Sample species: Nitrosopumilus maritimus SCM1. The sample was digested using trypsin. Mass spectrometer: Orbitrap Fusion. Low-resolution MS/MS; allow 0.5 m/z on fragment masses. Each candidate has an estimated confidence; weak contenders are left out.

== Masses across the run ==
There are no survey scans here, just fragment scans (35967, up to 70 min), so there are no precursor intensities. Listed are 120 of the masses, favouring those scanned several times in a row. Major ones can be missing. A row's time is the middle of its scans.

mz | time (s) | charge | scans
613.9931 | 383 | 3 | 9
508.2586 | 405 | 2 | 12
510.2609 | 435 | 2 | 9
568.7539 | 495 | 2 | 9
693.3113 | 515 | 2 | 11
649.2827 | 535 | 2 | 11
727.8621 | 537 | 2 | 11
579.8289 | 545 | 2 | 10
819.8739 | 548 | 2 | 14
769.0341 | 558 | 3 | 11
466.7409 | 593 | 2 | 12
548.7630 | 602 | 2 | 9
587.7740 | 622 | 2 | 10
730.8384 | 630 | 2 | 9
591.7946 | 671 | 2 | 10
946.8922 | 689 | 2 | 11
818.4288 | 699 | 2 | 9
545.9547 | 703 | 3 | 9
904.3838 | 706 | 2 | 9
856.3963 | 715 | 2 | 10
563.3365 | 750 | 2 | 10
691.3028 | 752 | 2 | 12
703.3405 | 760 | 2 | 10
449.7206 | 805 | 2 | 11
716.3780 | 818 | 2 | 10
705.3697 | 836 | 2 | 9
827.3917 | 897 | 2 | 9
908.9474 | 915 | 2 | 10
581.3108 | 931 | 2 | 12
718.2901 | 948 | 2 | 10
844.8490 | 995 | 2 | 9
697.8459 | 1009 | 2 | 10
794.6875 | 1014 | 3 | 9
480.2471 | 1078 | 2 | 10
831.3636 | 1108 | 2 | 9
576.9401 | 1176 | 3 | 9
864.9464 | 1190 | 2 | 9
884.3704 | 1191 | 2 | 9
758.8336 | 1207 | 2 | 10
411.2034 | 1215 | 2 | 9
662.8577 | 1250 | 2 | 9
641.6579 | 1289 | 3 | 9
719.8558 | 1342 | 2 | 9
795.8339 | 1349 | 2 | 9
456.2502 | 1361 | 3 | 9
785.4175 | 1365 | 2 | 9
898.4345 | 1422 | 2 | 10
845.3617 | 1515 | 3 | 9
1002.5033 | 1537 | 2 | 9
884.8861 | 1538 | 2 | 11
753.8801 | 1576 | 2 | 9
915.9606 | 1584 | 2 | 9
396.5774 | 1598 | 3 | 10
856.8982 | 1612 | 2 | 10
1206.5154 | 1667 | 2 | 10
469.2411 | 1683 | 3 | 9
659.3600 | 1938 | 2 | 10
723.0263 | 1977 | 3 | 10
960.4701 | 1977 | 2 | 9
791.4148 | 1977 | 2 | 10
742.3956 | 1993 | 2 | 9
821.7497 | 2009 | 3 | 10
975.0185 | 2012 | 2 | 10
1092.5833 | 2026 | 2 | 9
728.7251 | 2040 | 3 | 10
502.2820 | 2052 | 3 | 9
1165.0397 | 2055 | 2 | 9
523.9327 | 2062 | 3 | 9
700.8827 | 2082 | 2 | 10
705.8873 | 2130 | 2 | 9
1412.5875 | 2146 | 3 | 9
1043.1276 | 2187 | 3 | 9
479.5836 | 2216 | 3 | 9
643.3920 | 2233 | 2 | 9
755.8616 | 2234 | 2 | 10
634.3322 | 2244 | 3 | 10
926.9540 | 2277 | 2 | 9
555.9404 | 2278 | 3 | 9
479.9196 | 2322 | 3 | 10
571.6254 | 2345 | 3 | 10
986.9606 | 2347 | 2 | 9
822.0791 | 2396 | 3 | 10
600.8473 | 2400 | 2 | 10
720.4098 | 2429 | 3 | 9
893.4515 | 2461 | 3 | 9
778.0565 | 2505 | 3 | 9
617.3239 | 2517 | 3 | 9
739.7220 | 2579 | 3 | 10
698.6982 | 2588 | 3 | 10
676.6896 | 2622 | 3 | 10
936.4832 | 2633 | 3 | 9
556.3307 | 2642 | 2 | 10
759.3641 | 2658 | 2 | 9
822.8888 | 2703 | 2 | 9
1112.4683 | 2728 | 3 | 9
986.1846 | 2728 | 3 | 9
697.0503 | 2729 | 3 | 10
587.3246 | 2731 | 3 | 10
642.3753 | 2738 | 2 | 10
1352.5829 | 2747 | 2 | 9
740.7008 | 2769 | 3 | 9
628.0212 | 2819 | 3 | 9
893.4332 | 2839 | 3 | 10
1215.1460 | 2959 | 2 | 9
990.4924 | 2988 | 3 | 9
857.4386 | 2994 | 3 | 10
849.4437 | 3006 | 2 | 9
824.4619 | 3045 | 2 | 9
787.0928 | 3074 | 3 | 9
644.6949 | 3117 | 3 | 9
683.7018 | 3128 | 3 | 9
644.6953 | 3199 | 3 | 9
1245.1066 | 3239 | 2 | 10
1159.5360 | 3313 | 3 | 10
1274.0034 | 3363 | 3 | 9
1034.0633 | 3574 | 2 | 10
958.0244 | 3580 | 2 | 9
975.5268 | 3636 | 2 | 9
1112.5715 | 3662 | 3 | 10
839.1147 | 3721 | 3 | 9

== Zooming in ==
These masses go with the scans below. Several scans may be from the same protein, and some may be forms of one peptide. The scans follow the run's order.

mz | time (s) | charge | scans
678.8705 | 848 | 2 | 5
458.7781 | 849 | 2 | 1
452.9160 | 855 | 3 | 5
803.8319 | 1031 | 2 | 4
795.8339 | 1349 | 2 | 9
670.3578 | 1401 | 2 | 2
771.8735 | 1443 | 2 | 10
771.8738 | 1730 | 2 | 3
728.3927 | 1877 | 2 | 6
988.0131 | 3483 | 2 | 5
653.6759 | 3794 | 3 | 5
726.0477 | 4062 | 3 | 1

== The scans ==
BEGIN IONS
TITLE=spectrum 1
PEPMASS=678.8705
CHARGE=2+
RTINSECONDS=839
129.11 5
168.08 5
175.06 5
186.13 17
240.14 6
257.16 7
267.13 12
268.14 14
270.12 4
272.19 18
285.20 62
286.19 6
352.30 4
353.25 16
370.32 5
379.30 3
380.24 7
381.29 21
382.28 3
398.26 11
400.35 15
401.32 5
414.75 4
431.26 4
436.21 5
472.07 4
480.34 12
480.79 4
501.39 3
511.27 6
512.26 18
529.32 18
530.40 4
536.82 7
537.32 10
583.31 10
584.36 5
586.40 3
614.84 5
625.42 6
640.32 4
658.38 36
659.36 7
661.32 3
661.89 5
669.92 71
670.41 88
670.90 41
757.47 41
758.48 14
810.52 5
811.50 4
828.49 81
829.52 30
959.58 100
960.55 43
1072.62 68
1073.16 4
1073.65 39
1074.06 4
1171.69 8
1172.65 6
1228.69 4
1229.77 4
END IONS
Fragment ions: 175.06 (y1+ +R) | 272.19 (y2+ +P) | 400.35 (y3+ +K) | 658.38 (y5+ +EE) | 757.47 (y6+ +V) | 379.30 (y6++) | 828.49 (y7+ +A) | 414.75 (y7++) | 959.58 (y8+ +M) | 480.34 (y8++) | 1072.62 (y9+ +I) | 536.82 (y9++) | 1171.69 (y10+ +V) | 586.40 (y10++) | 1228.69 (y11+ +G) | 614.84 (y11++) | 186.13 (b2+ +QG) | 285.20 (b3+ +V) | 398.26 (b4+ +I) | 640.32 (y5-H2O+) | 168.08 (b2-H2O+) | 267.13 (b3-H2O+) | 268.14 (b3-NH3+) | 380.24 (b4-H2O+) | 381.29 (b4-NH3+) | 512.26 (b5-NH3+) | 583.31 (b6-NH3+) | 257.16 (a3+) | 370.32 (a4+) | 501.39 (a5+) | 529.32 (y4+ or b5+) | 669.92 (parent-H2O++) | 401.32 (y3+ isotope) | 584.36 (b6-NH3+ isotope) | 659.36 (y5+ isotope) | 758.48 (y6+ isotope) | 829.52 (y7+ isotope) | 960.55 (y8+ isotope) | 1172.65 (y10+ isotope)
Suggested sequence: QGVIMAVEEKPR [near certain]
Protein: Proteasome endopeptidase complex (Nmar_1314, A9A2H1)

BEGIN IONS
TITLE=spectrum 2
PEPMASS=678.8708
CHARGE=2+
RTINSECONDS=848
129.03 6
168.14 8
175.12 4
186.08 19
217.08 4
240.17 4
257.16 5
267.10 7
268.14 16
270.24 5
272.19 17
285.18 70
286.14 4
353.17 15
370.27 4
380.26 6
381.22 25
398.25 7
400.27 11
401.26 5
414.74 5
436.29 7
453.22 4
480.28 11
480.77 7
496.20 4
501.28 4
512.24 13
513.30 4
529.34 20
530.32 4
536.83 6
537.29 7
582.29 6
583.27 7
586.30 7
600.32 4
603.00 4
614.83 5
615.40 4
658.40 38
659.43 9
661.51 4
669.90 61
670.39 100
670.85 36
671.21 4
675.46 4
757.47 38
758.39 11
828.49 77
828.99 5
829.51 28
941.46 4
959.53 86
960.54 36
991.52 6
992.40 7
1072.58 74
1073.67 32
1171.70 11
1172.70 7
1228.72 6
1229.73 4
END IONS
Same precursor as scan 1 and at about the same time. Shared peaks include scan 1's y7++, y8+, y8++, y9+, y9++, y10+, y11+ and y11++.
Fragment ions: 175.12 (y1+ +R) | 272.19 (y2+ +P) | 400.27 (y3+ +K) | 658.40 (y5+ +EE) | 757.47 (y6+ +V) | 828.49 (y7+ +A) | 414.74 (y7++) | 959.53 (y8+ +M) | 480.28 (y8++) | 1072.58 (y9+ +I) | 536.83 (y9++) | 1171.70 (y10+ +V) | 1228.72 (y11+ +G) | 614.83 (y11++) | 186.08 (b2+ +QG) | 285.18 (b3+ +V) | 398.25 (b4+ +I) | 600.32 (b6+ +MA) | 941.46 (y8-H2O+) | 168.14 (b2-H2O+) | 267.10 (b3-H2O+) | 268.14 (b3-NH3+) | 380.26 (b4-H2O+) | 381.22 (b4-NH3+) | 512.24 (b5-NH3+) | 582.29 (b6-H2O+) | 583.27 (b6-NH3+) | 257.16 (a3+) | 370.27 (a4+) | 501.28 (a5+) | 529.34 (y4+ or b5+) | 669.90 (parent-H2O++) | 513.30 (b5-NH3+ isotope) | 659.43 (y5+ isotope) | 758.39 (y6+ isotope) | 960.54 (y8+ isotope) | 1073.67 (y9+ isotope) | 1172.70 (y10+ isotope) | 1229.73 (y11+ isotope)
Suggested sequence: QGVIMAVEEKPR [near certain]
Protein: Proteasome endopeptidase complex (Nmar_1314, A9A2H1)

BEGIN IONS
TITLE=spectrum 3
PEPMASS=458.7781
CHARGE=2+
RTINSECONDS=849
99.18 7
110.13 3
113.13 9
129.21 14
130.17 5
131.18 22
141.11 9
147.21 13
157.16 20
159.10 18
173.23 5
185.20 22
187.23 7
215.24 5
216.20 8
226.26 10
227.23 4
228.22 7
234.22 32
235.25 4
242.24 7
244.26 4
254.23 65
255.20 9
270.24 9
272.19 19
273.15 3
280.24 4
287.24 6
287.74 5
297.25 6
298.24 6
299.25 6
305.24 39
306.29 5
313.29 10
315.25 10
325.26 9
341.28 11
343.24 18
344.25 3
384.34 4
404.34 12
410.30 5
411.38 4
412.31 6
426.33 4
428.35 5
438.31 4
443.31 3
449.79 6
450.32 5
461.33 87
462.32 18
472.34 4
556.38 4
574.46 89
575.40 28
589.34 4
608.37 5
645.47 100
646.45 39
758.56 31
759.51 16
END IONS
Fragment ions: 147.21 (y1+ +K) | 234.22 (y2+ +S) | 305.24 (y3+ +A) | 404.34 (y4+ +V) | 461.33 (y5+ +G) | 574.46 (y6+ +I) | 287.74 (y6++) | 645.47 (y7+ +A) | 758.56 (y8+ +L) | 159.10 (b2+ +GT) | 272.19 (b3+ +L) | 343.24 (b4+ +A) | 129.21 (y1-H2O+) | 216.20 (y2-H2O+) | 287.24 (y3-H2O+) | 443.31 (y5-H2O+) | 556.38 (y6-H2O+) | 141.11 (b2-H2O+) | 254.23 (b3-H2O+) | 325.26 (b4-H2O+) | 438.31 (b5-H2O+) | 131.18 (a2+) | 244.26 (a3+) | 315.25 (a4+) | 428.35 (a5+) | 449.79 (parent-H2O++) | 462.32 (y5+ isotope) | 575.40 (y6+ isotope) | 646.45 (y7+ isotope) | 759.51 (y8+ isotope)
Suggested sequence: GTLAIGVASK [near certain]
Protein: Proteasome endopeptidase complex (Nmar_1314, A9A2H1)

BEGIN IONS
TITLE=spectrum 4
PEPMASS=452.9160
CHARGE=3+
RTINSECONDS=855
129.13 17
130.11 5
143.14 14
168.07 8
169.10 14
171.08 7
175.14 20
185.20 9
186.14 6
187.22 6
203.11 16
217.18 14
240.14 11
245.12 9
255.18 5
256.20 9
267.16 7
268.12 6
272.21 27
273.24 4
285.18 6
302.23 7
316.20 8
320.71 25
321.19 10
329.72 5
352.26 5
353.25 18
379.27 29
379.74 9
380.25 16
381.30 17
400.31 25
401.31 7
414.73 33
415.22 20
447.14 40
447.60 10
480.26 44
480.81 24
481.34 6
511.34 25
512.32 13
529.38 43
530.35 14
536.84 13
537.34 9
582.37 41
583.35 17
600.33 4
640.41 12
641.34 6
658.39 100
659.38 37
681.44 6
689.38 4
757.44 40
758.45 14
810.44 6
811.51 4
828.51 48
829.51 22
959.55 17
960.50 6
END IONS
Same neutral mass as scan 1, in a different charge state and at about the same time. The peaks in common include that scan's y2+, y3+, y5+, y6+, y6++, y8+, y8++ and y9++.
Fragment ions: 175.14 (y1+ +R) | 272.21 (y2+ +P) | 400.31 (y3+ +K) | 529.38 (y4+ +E) | 658.39 (y5+ +E) | 329.72 (y5++) | 757.44 (y6+ +V) | 379.27 (y6++) | 959.55 (y8+ +MA) | 480.26 (y8++) | 536.84 (y9++ +I) | 186.14 (b2+ +QG) | 285.18 (b3+ +V) | 600.33 (b6+ +IMA) | 255.18 (y2-NH3+) | 640.41 (y5-H2O+) | 168.07 (b2-H2O+) | 169.10 (b2-NH3+) | 267.16 (b3-H2O+) | 381.30 (b4-NH3+) | 582.37 (b6-H2O+) | 681.44 (b7-H2O+) | 320.71 (y8+++ or y5-H2O++) | 414.73 (y7++ or b8++) | 511.34 (b5-H2O+ or y4-H2O+) | 828.51 (y7+ or b8+) | 447.14 (parent-H2O+++) | 401.31 (y3+ isotope) | 530.35 (y4+ isotope) | 583.35 (b6-H2O+ isotope) | 659.38 (y5+ isotope) | 758.45 (y6+ isotope) | 960.50 (y8+ isotope)
Suggested sequence: QGVIMAVEEKPR [near certain]
Protein: Proteasome endopeptidase complex (Nmar_1314, A9A2H1)

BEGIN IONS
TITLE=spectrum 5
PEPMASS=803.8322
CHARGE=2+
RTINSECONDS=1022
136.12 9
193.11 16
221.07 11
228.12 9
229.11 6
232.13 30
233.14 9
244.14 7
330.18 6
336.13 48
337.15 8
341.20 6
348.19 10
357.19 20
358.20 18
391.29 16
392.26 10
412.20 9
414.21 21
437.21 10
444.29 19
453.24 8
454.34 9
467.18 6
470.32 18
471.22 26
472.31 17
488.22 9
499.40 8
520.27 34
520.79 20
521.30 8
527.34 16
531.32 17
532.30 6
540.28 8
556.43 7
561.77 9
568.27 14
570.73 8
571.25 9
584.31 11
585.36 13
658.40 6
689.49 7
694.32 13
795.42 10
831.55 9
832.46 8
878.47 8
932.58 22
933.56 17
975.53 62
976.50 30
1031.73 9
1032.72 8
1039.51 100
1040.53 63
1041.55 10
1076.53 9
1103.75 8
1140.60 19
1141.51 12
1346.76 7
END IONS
Fragment ions: 232.13 (y2+ +GR) | 444.29 (y4+ +PD) | 531.32 (y5+ +S) | 694.32 (y6+ +Y) | 1039.51 (y9+ +PTM[+15.9949]) | 520.27 (y9++) | 1140.60 (y10+ +T) | 570.73 (y10++) | 221.07 (b2+ +GY) | 336.13 (b3+ +D) | 467.18 (b4+ +M) | 568.27 (b5+ +T) | 1076.53 (b9+) | 330.18 (y3-NH3+) | 193.11 (a2+) | 540.28 (a5+) | 136.12 (imm(Y)) | 532.30 (y5+ isotope) | 1040.53 (y9+ isotope) | 1141.51 (y10+ isotope)
Suggested sequence: GYDMTPTM[+15.9949]YSPDGR [near certain]
Protein: Proteasome endopeptidase complex (Nmar_1314, A9A2H1)

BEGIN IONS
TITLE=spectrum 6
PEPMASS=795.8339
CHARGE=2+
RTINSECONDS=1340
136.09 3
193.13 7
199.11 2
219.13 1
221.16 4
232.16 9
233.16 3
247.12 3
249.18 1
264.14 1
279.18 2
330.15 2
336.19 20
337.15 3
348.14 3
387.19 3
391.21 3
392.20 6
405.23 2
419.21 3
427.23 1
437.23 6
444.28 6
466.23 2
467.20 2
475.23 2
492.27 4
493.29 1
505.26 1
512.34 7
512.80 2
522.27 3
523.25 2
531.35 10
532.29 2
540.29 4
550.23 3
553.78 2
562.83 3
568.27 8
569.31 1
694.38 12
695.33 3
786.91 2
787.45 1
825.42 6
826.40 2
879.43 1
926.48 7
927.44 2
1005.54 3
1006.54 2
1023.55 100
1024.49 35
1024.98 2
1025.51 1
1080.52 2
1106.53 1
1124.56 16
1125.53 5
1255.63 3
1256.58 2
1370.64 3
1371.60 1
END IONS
Relative to scan 5, the neutral mass is about 16.00 Da lighter. The peaks in common include scan 5's b2+, b3+, b4+, b5+, y2+, y4+, y5+ and y6+. Shifted by that mass, divided by the ion's charge: scan 5's y9+ to 1023.55, y9++ to 512.34, y10+ to 1124.56, y10++ to 562.83.
Fragment ions: 232.16 (y2+ +GR) | 444.28 (y4+ +PD) | 531.35 (y5+ +S) | 694.38 (y6+ +Y) | 825.42 (y7+ +M) | 926.48 (y8+ +T) | 1023.55 (y9+ +P) | 512.34 (y9++) | 1124.56 (y10+ +T) | 562.83 (y10++) | 1255.63 (y11+ +M) | 1370.64 (y12+ +D) | 221.16 (b2+ +GY) | 336.19 (b3+ +D) | 467.20 (b4+ +M) | 568.27 (b5+ +T) | 330.15 (y3-NH3+) | 1005.54 (y9-H2O+) | 550.23 (b5-H2O+) | 879.43 (b8-H2O+) | 193.13 (a2+) | 540.29 (a5+) | 136.09 (imm(Y)) | 532.29 (y5+ isotope) | 569.31 (b5+ isotope) | 695.33 (y6+ isotope) | 826.40 (y7+ isotope) | 927.44 (y8+ isotope) | 1024.49 (y9+ isotope) | 1125.53 (y10+ isotope) | 1256.58 (y11+ isotope) | 1371.60 (y12+ isotope)
Suggested sequence: GYDMTPTMYSPDGR [near certain]
Protein: Proteasome endopeptidase complex (Nmar_1314, A9A2H1)

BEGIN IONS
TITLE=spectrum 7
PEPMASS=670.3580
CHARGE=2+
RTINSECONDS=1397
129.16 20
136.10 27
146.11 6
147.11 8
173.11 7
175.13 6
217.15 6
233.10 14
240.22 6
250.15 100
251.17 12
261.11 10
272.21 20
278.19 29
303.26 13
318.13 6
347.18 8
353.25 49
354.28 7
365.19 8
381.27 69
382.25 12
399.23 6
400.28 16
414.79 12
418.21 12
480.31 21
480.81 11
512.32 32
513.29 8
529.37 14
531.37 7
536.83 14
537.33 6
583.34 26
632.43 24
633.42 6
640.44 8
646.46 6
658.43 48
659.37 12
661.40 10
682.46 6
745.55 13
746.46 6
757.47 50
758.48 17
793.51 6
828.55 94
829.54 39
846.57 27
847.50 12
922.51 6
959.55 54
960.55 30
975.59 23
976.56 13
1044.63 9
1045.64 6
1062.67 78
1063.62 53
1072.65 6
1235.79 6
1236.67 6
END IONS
Against scan 4, the neutral mass is about 17.02 Da lighter. Recurring here: that scan's y2+, y3+, y4+, y5+, y6+, y8+, y8++ and y9++. Shifted by that mass: scan 4's b6+ to 583.34.
Fragment ions: 175.13 (y1+ +R) | 272.21 (y2+ +P) | 400.28 (y3+ +K) | 529.37 (y4+ +E) | 658.43 (y5+ +E) | 757.47 (y6+ +V) | 828.55 (y7+ +A) | 414.79 (y7++) | 959.55 (y8+ +M) | 480.31 (y8++) | 1072.65 (y9+ +I) | 536.83 (y9++) | 381.27 (b4+) | 512.32 (b5+ +M) | 583.34 (b6+ +A) | 682.46 (b7+ +V) | 640.44 (y5-H2O+) | 250.15 (b3-H2O+) | 793.51 (b8-H2O+) | 922.51 (b9-H2O+) | 240.22 (a3+) | 353.25 (a4+) | 661.40 (parent-H2O++) | 382.25 (b4+ isotope) | 513.29 (b5+ isotope) | 659.37 (y5+ isotope) | 758.48 (y6+ isotope) | 829.54 (y7+ isotope) | 960.55 (y8+ isotope)
Suggested sequence: [-17.0265]-QGVIMAVEEKPR [near certain]
Protein: Proteasome endopeptidase complex (Nmar_1314, A9A2H1)

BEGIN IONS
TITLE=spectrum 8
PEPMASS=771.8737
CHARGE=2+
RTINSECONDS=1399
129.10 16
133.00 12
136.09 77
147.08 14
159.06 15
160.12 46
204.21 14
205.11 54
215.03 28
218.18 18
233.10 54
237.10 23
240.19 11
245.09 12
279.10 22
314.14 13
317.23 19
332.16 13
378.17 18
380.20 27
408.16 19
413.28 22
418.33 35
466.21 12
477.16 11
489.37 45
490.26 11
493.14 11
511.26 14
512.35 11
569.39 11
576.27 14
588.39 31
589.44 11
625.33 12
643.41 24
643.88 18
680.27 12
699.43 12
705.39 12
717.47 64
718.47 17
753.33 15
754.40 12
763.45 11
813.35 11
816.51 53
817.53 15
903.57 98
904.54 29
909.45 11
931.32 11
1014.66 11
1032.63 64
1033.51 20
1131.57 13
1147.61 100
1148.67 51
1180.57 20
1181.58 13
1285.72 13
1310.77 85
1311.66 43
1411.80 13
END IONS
Fragment ions: 147.08 (y1+ +K) | 218.18 (y2+ +A) | 317.23 (y3+ +V) | 418.33 (y4+ +T) | 489.37 (y5+ +A) | 588.39 (y6+ +V) | 717.47 (y7+ +E) | 816.51 (y8+ +V) | 903.57 (y9+ +S) | 1032.63 (y10+ +E) | 1147.61 (y11+ +D) | 1310.77 (y12+ +Y) | 1411.80 (y13+ +T) | 233.10 (b2+ +MT) | 511.26 (b4+ +YD) | 129.10 (y1-H2O+) | 215.03 (b2-H2O+) | 378.17 (b3-H2O+) | 493.14 (b4-H2O+) | 205.11 (a2+) | 699.43 (y7-H2O+ or a6+) | 136.09 (imm(Y)) | 490.26 (y5+ isotope) | 589.44 (y6+ isotope) | 718.47 (y7+ isotope) | 817.53 (y8+ isotope) | 904.54 (y9+ isotope) | 1033.51 (y10+ isotope) | 1148.67 (y11+ isotope) | 1311.66 (y12+ isotope)
Suggested sequence: MTYDESVEVATVAK [near certain]
Protein: Proteasome endopeptidase complex (Nmar_1314, A9A2H1)

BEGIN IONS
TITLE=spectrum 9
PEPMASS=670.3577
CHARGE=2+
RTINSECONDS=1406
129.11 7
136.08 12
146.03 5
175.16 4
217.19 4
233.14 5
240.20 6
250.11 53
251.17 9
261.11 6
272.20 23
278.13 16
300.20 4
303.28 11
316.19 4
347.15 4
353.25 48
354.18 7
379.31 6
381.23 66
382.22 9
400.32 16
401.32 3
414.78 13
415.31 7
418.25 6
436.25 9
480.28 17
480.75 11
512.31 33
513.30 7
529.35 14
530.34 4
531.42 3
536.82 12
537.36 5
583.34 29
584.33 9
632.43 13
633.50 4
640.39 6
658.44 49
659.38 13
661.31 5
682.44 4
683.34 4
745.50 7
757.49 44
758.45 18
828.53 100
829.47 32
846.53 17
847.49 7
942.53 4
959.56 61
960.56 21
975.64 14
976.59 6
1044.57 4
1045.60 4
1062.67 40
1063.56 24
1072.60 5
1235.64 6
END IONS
The same precursor as scan 7 and at about the same time. The peaks in common include scan 7's y5+, y6+, y7+, y7++, y8+, y8++, y9+ and y9++.
Fragment ions: 175.16 (y1+ +R) | 272.20 (y2+ +P) | 400.32 (y3+ +K) | 529.35 (y4+ +E) | 658.44 (y5+ +E) | 757.49 (y6+ +V) | 379.31 (y6++) | 828.53 (y7+ +A) | 414.78 (y7++) | 959.56 (y8+ +M) | 480.28 (y8++) | 1072.60 (y9+ +I) | 536.82 (y9++) | 381.23 (b4+) | 512.31 (b5+ +M) | 583.34 (b6+ +A) | 682.44 (b7+ +V) | 640.39 (y5-H2O+) | 942.53 (y8-NH3+) | 250.11 (b3-H2O+) | 240.20 (a3+) | 353.25 (a4+) | 661.31 (parent-H2O++) | 382.22 (b4+ isotope) | 401.32 (y3+ isotope) | 513.30 (b5+ isotope) | 530.34 (y4+ isotope) | 584.33 (b6+ isotope) | 659.38 (y5+ isotope) | 758.45 (y6+ isotope) | 829.47 (y7+ isotope) | 960.56 (y8+ isotope)
Suggested sequence: [-17.0265]-QGVIMAVEEKPR [near certain]
Protein: Proteasome endopeptidase complex (Nmar_1314, A9A2H1)

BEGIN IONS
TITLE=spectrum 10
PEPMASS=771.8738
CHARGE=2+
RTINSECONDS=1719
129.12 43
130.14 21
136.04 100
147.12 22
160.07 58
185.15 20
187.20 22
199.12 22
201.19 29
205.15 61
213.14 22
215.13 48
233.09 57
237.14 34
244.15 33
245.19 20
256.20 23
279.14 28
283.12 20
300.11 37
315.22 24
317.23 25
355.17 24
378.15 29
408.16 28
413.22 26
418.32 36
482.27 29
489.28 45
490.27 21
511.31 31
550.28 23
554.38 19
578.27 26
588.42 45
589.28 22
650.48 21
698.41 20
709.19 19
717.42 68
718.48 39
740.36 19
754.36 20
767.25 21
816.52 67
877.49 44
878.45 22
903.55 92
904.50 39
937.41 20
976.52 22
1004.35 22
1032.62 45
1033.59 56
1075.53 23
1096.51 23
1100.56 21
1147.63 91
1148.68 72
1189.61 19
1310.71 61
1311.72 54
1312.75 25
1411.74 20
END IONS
The same precursor as scan 8, but 5 min later. The peaks in common include that scan's y6+, y7+, y8+, y9+, y10+, y11+, y12+ and y13+.
Fragment ions: 147.12 (y1+ +K) | 317.23 (y3+ +VA) | 418.32 (y4+ +T) | 489.28 (y5+ +A) | 588.42 (y6+ +V) | 717.42 (y7+ +E) | 816.52 (y8+ +V) | 903.55 (y9+ +S) | 1032.62 (y10+ +E) | 1147.63 (y11+ +D) | 1310.71 (y12+ +Y) | 1411.74 (y13+ +T) | 233.09 (b2+ +MT) | 511.31 (b4+ +YD) | 129.12 (y1-H2O+) | 201.19 (y2-NH3+) | 215.13 (b2-H2O+) | 378.15 (b3-H2O+) | 709.19 (b6-H2O+) | 937.41 (b8-H2O+) | 205.15 (a2+) | 136.04 (imm(Y)) | 589.28 (y6+ isotope) | 718.48 (y7+ isotope) | 904.50 (y9+ isotope) | 1148.68 (y11+ isotope) | 1311.72 (y12+ isotope)
Suggested sequence: MTYDESVEVATVAK [near certain]
Protein: Proteasome endopeptidase complex (Nmar_1314, A9A2H1)

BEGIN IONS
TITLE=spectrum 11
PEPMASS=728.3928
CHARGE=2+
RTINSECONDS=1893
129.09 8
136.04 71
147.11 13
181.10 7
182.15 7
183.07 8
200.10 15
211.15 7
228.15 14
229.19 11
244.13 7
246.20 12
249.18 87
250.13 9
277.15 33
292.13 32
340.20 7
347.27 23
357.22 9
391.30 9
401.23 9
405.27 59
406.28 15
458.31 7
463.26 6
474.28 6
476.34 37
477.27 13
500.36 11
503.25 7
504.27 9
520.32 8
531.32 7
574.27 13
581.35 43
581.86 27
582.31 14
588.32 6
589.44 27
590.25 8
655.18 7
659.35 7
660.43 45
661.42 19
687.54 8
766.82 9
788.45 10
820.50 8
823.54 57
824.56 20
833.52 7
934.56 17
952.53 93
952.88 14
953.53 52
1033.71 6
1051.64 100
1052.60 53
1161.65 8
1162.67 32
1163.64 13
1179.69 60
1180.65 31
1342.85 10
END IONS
Fragment ions: 147.11 (y1+ +K) | 246.20 (y2+ +V) | 347.27 (y3+ +T) | 476.34 (y4+ +E) | 589.44 (y5+ +I) | 660.43 (y6+ +A) | 823.54 (y7+ +Y) | 952.53 (y8+ +E) | 1051.64 (y9+ +V) | 1179.69 (y10+ +Q) | 1342.85 (y11+ +Y) | 277.15 (b2+ +IY) | 405.27 (b3+ +Q) | 504.27 (b4+ +V) | 129.09 (y1-H2O+) | 228.15 (y2-H2O+) | 458.31 (y4-H2O+) | 934.56 (y8-H2O+) | 1033.71 (y9-H2O+) | 1161.65 (y10-H2O+) | 1162.67 (y10-NH3+) | 249.18 (a2+) | 136.04 (imm(Y)) | 406.28 (b3+ isotope) | 477.27 (y4+ isotope) | 590.25 (y5+ isotope) | 661.42 (y6+ isotope) | 824.56 (y7+ isotope) | 1052.60 (y9+ isotope) | 1163.64 (y10-NH3+ isotope) | 1180.65 (y10+ isotope)
Suggested sequence: IYQVEYAIETVK [near certain]
Protein: Proteasome endopeptidase complex (Nmar_1314, A9A2H1)

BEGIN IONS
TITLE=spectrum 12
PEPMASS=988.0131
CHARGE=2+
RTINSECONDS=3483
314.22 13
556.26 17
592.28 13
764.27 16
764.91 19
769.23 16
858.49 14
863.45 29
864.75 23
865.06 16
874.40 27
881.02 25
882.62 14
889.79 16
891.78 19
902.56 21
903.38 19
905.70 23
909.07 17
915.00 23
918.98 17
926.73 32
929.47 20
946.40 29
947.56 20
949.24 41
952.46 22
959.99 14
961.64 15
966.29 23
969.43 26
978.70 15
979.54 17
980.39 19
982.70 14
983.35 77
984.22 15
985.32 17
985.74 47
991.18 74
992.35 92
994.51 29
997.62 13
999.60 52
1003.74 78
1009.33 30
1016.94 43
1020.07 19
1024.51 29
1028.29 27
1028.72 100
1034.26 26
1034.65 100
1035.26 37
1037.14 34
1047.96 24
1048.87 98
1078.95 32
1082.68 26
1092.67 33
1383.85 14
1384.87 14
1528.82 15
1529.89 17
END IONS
Fragment ions: 926.73 (y9+) | 997.62 (y10+ +A) | 1383.85 (y14+) | 592.28 (b5+) | 1384.87 (y14+ isotope)
Suggested sequence: EDM[+15.9949]SLEDAAALAIAAINLK [toss-up]
Protein: Proteasome endopeptidase complex (Nmar_1314, A9A2H1), if the peptide is right

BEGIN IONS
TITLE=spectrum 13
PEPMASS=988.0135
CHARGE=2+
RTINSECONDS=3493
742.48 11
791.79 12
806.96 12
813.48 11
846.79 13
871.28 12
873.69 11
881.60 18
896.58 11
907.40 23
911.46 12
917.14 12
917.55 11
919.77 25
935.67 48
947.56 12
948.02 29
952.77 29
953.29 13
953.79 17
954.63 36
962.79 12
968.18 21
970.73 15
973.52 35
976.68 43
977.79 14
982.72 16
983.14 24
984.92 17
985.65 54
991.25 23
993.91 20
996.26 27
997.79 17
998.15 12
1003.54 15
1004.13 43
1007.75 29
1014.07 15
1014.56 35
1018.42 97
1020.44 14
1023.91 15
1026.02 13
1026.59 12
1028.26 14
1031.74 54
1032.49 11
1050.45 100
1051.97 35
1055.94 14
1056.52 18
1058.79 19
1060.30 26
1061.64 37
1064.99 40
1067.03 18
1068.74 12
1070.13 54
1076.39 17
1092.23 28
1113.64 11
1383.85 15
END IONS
Fragment ions: 742.48 (y7+) | 813.48 (y8+ +A) | 997.79 (y10+ +AL) | 1068.74 (y11+ +A) | 1383.85 (y14+ +EDA) | 907.40 (b8+)
Suggested sequence: EDM[+15.9949]SLEDAAALAIAAINLK [very likely]
Protein: Proteasome endopeptidase complex (Nmar_1314, A9A2H1)

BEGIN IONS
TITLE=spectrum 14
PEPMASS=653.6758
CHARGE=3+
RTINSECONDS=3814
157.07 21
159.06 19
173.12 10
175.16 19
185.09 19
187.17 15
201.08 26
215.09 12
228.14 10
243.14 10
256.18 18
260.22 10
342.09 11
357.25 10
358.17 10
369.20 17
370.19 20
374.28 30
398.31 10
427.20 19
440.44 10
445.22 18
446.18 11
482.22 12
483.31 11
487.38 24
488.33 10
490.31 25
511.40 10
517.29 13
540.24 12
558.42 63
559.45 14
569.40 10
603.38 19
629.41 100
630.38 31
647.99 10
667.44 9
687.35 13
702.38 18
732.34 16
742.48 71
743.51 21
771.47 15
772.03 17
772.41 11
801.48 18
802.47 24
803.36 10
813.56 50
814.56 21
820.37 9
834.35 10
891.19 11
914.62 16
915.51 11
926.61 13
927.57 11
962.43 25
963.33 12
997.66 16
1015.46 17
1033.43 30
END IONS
Relative to scan 13, this peptide measures about 16.01 Da lighter. The peaks in common include scan 13's y7+, y8+ and y10+.
Fragment ions: 260.22 (y2+ +LK) | 374.28 (y3+ +N) | 487.38 (y4+ +I) | 558.42 (y5+ +A) | 629.41 (y6+ +A) | 742.48 (y7+ +I) | 813.56 (y8+ +A) | 926.61 (y9+ +L) | 997.66 (y10+ +A) | 820.37 (b7+) | 962.43 (b9+ +AA) | 1033.43 (b10+ +A) | 517.29 (b10++) | 357.25 (y3-NH3+) | 445.22 (b4-H2O+) | 687.35 (b6-H2O+) | 1015.46 (b10-H2O+) | 647.99 (parent-H2O+++) | 488.33 (y4+ isotope) | 559.45 (y5+ isotope) | 630.38 (y6+ isotope) | 743.51 (y7+ isotope) | 814.56 (y8+ isotope) | 963.33 (b9+ isotope)
Suggested sequence: EDMSLEDAAALAIAAINLK [near certain]
Protein: Proteasome endopeptidase complex (Nmar_1314, A9A2H1)

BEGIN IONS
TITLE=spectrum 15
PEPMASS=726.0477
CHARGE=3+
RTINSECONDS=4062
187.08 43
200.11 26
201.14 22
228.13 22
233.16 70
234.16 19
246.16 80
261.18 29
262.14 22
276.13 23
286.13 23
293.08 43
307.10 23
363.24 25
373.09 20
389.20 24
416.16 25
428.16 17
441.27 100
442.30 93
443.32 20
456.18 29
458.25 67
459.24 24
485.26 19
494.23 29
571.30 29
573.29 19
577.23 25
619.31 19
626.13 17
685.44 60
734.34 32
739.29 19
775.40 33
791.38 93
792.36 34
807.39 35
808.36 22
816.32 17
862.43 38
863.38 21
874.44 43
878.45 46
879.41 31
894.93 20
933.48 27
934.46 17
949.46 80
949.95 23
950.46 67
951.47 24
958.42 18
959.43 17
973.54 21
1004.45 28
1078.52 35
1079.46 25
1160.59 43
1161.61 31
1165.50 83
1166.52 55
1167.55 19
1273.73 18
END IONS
Fragment ions: 246.16 (y2+ +AR) | 458.25 (y4+ +PD) | 571.30 (y5+ +I) | 286.13 (y5++) | 734.34 (y6+ +Y) | 791.38 (y7+ +G) | 862.43 (y8+ +A) | 933.48 (y9+ +A) | 1004.45 (y10+ +A) | 1160.59 (y12+ +GV) | 1273.73 (y13+ +I) | 894.93 (y17++) | 958.42 (y18++ +Q) | 261.18 (b2+ +IF) | 389.20 (b3+ +Q) | 228.13 (y2-H2O+) | 233.16 (a2+) | 459.24 (y4+ isotope) | 792.36 (y7+ isotope) | 863.38 (y8+ isotope) | 934.46 (y9+ isotope) | 1161.61 (y12+ isotope)
Suggested sequence: IFQVDYHIGVAAAGYIPDAR [near certain]
Protein: Proteasome endopeptidase complex (Nmar_1314, A9A2H1)

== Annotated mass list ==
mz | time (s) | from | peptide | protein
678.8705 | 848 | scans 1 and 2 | QGVIMAVEEKPR | Proteasome endopeptidase complex (A9A2H1)
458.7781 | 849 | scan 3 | GTLAIGVASK | Proteasome endopeptidase complex (A9A2H1)
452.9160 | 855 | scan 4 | QGVIMAVEEKPR | Proteasome endopeptidase complex (A9A2H1)
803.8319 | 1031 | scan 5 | GYDMTPTM[+15.9949]YSPDGR | Proteasome endopeptidase complex (A9A2H1)
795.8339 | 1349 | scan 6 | GYDMTPTMYSPDGR | Proteasome endopeptidase complex (A9A2H1)
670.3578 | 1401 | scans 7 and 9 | [-17.0265]-QGVIMAVEEKPR | Proteasome endopeptidase complex (A9A2H1)
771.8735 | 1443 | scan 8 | MTYDESVEVATVAK | Proteasome endopeptidase complex (A9A2H1)
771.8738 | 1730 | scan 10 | MTYDESVEVATVAK | Proteasome endopeptidase complex (A9A2H1)
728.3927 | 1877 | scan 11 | IYQVEYAIETVK | Proteasome endopeptidase complex (A9A2H1)
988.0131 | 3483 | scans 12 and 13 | EDM[+15.9949]SLEDAAALAIAAINLK | Proteasome endopeptidase complex (A9A2H1)
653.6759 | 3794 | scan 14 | EDMSLEDAAALAIAAINLK | Proteasome endopeptidase complex (A9A2H1)
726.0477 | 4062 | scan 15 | IFQVDYHIGVAAAGYIPDAR | Proteasome endopeptidase complex (A9A2H1)

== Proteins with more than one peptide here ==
- Scans 1, 2, 3, 4, 5, 6, 7, 8, 9, 10, 11, 13, 14 and 15: 7 peptides of Proteasome endopeptidase complex (Nmar_1314, A9A2H1). These scans cover residues 6-31, 33-54, 65-84, 99-112 and 180-198 of its 240 residues. Scan 12 may belong here too.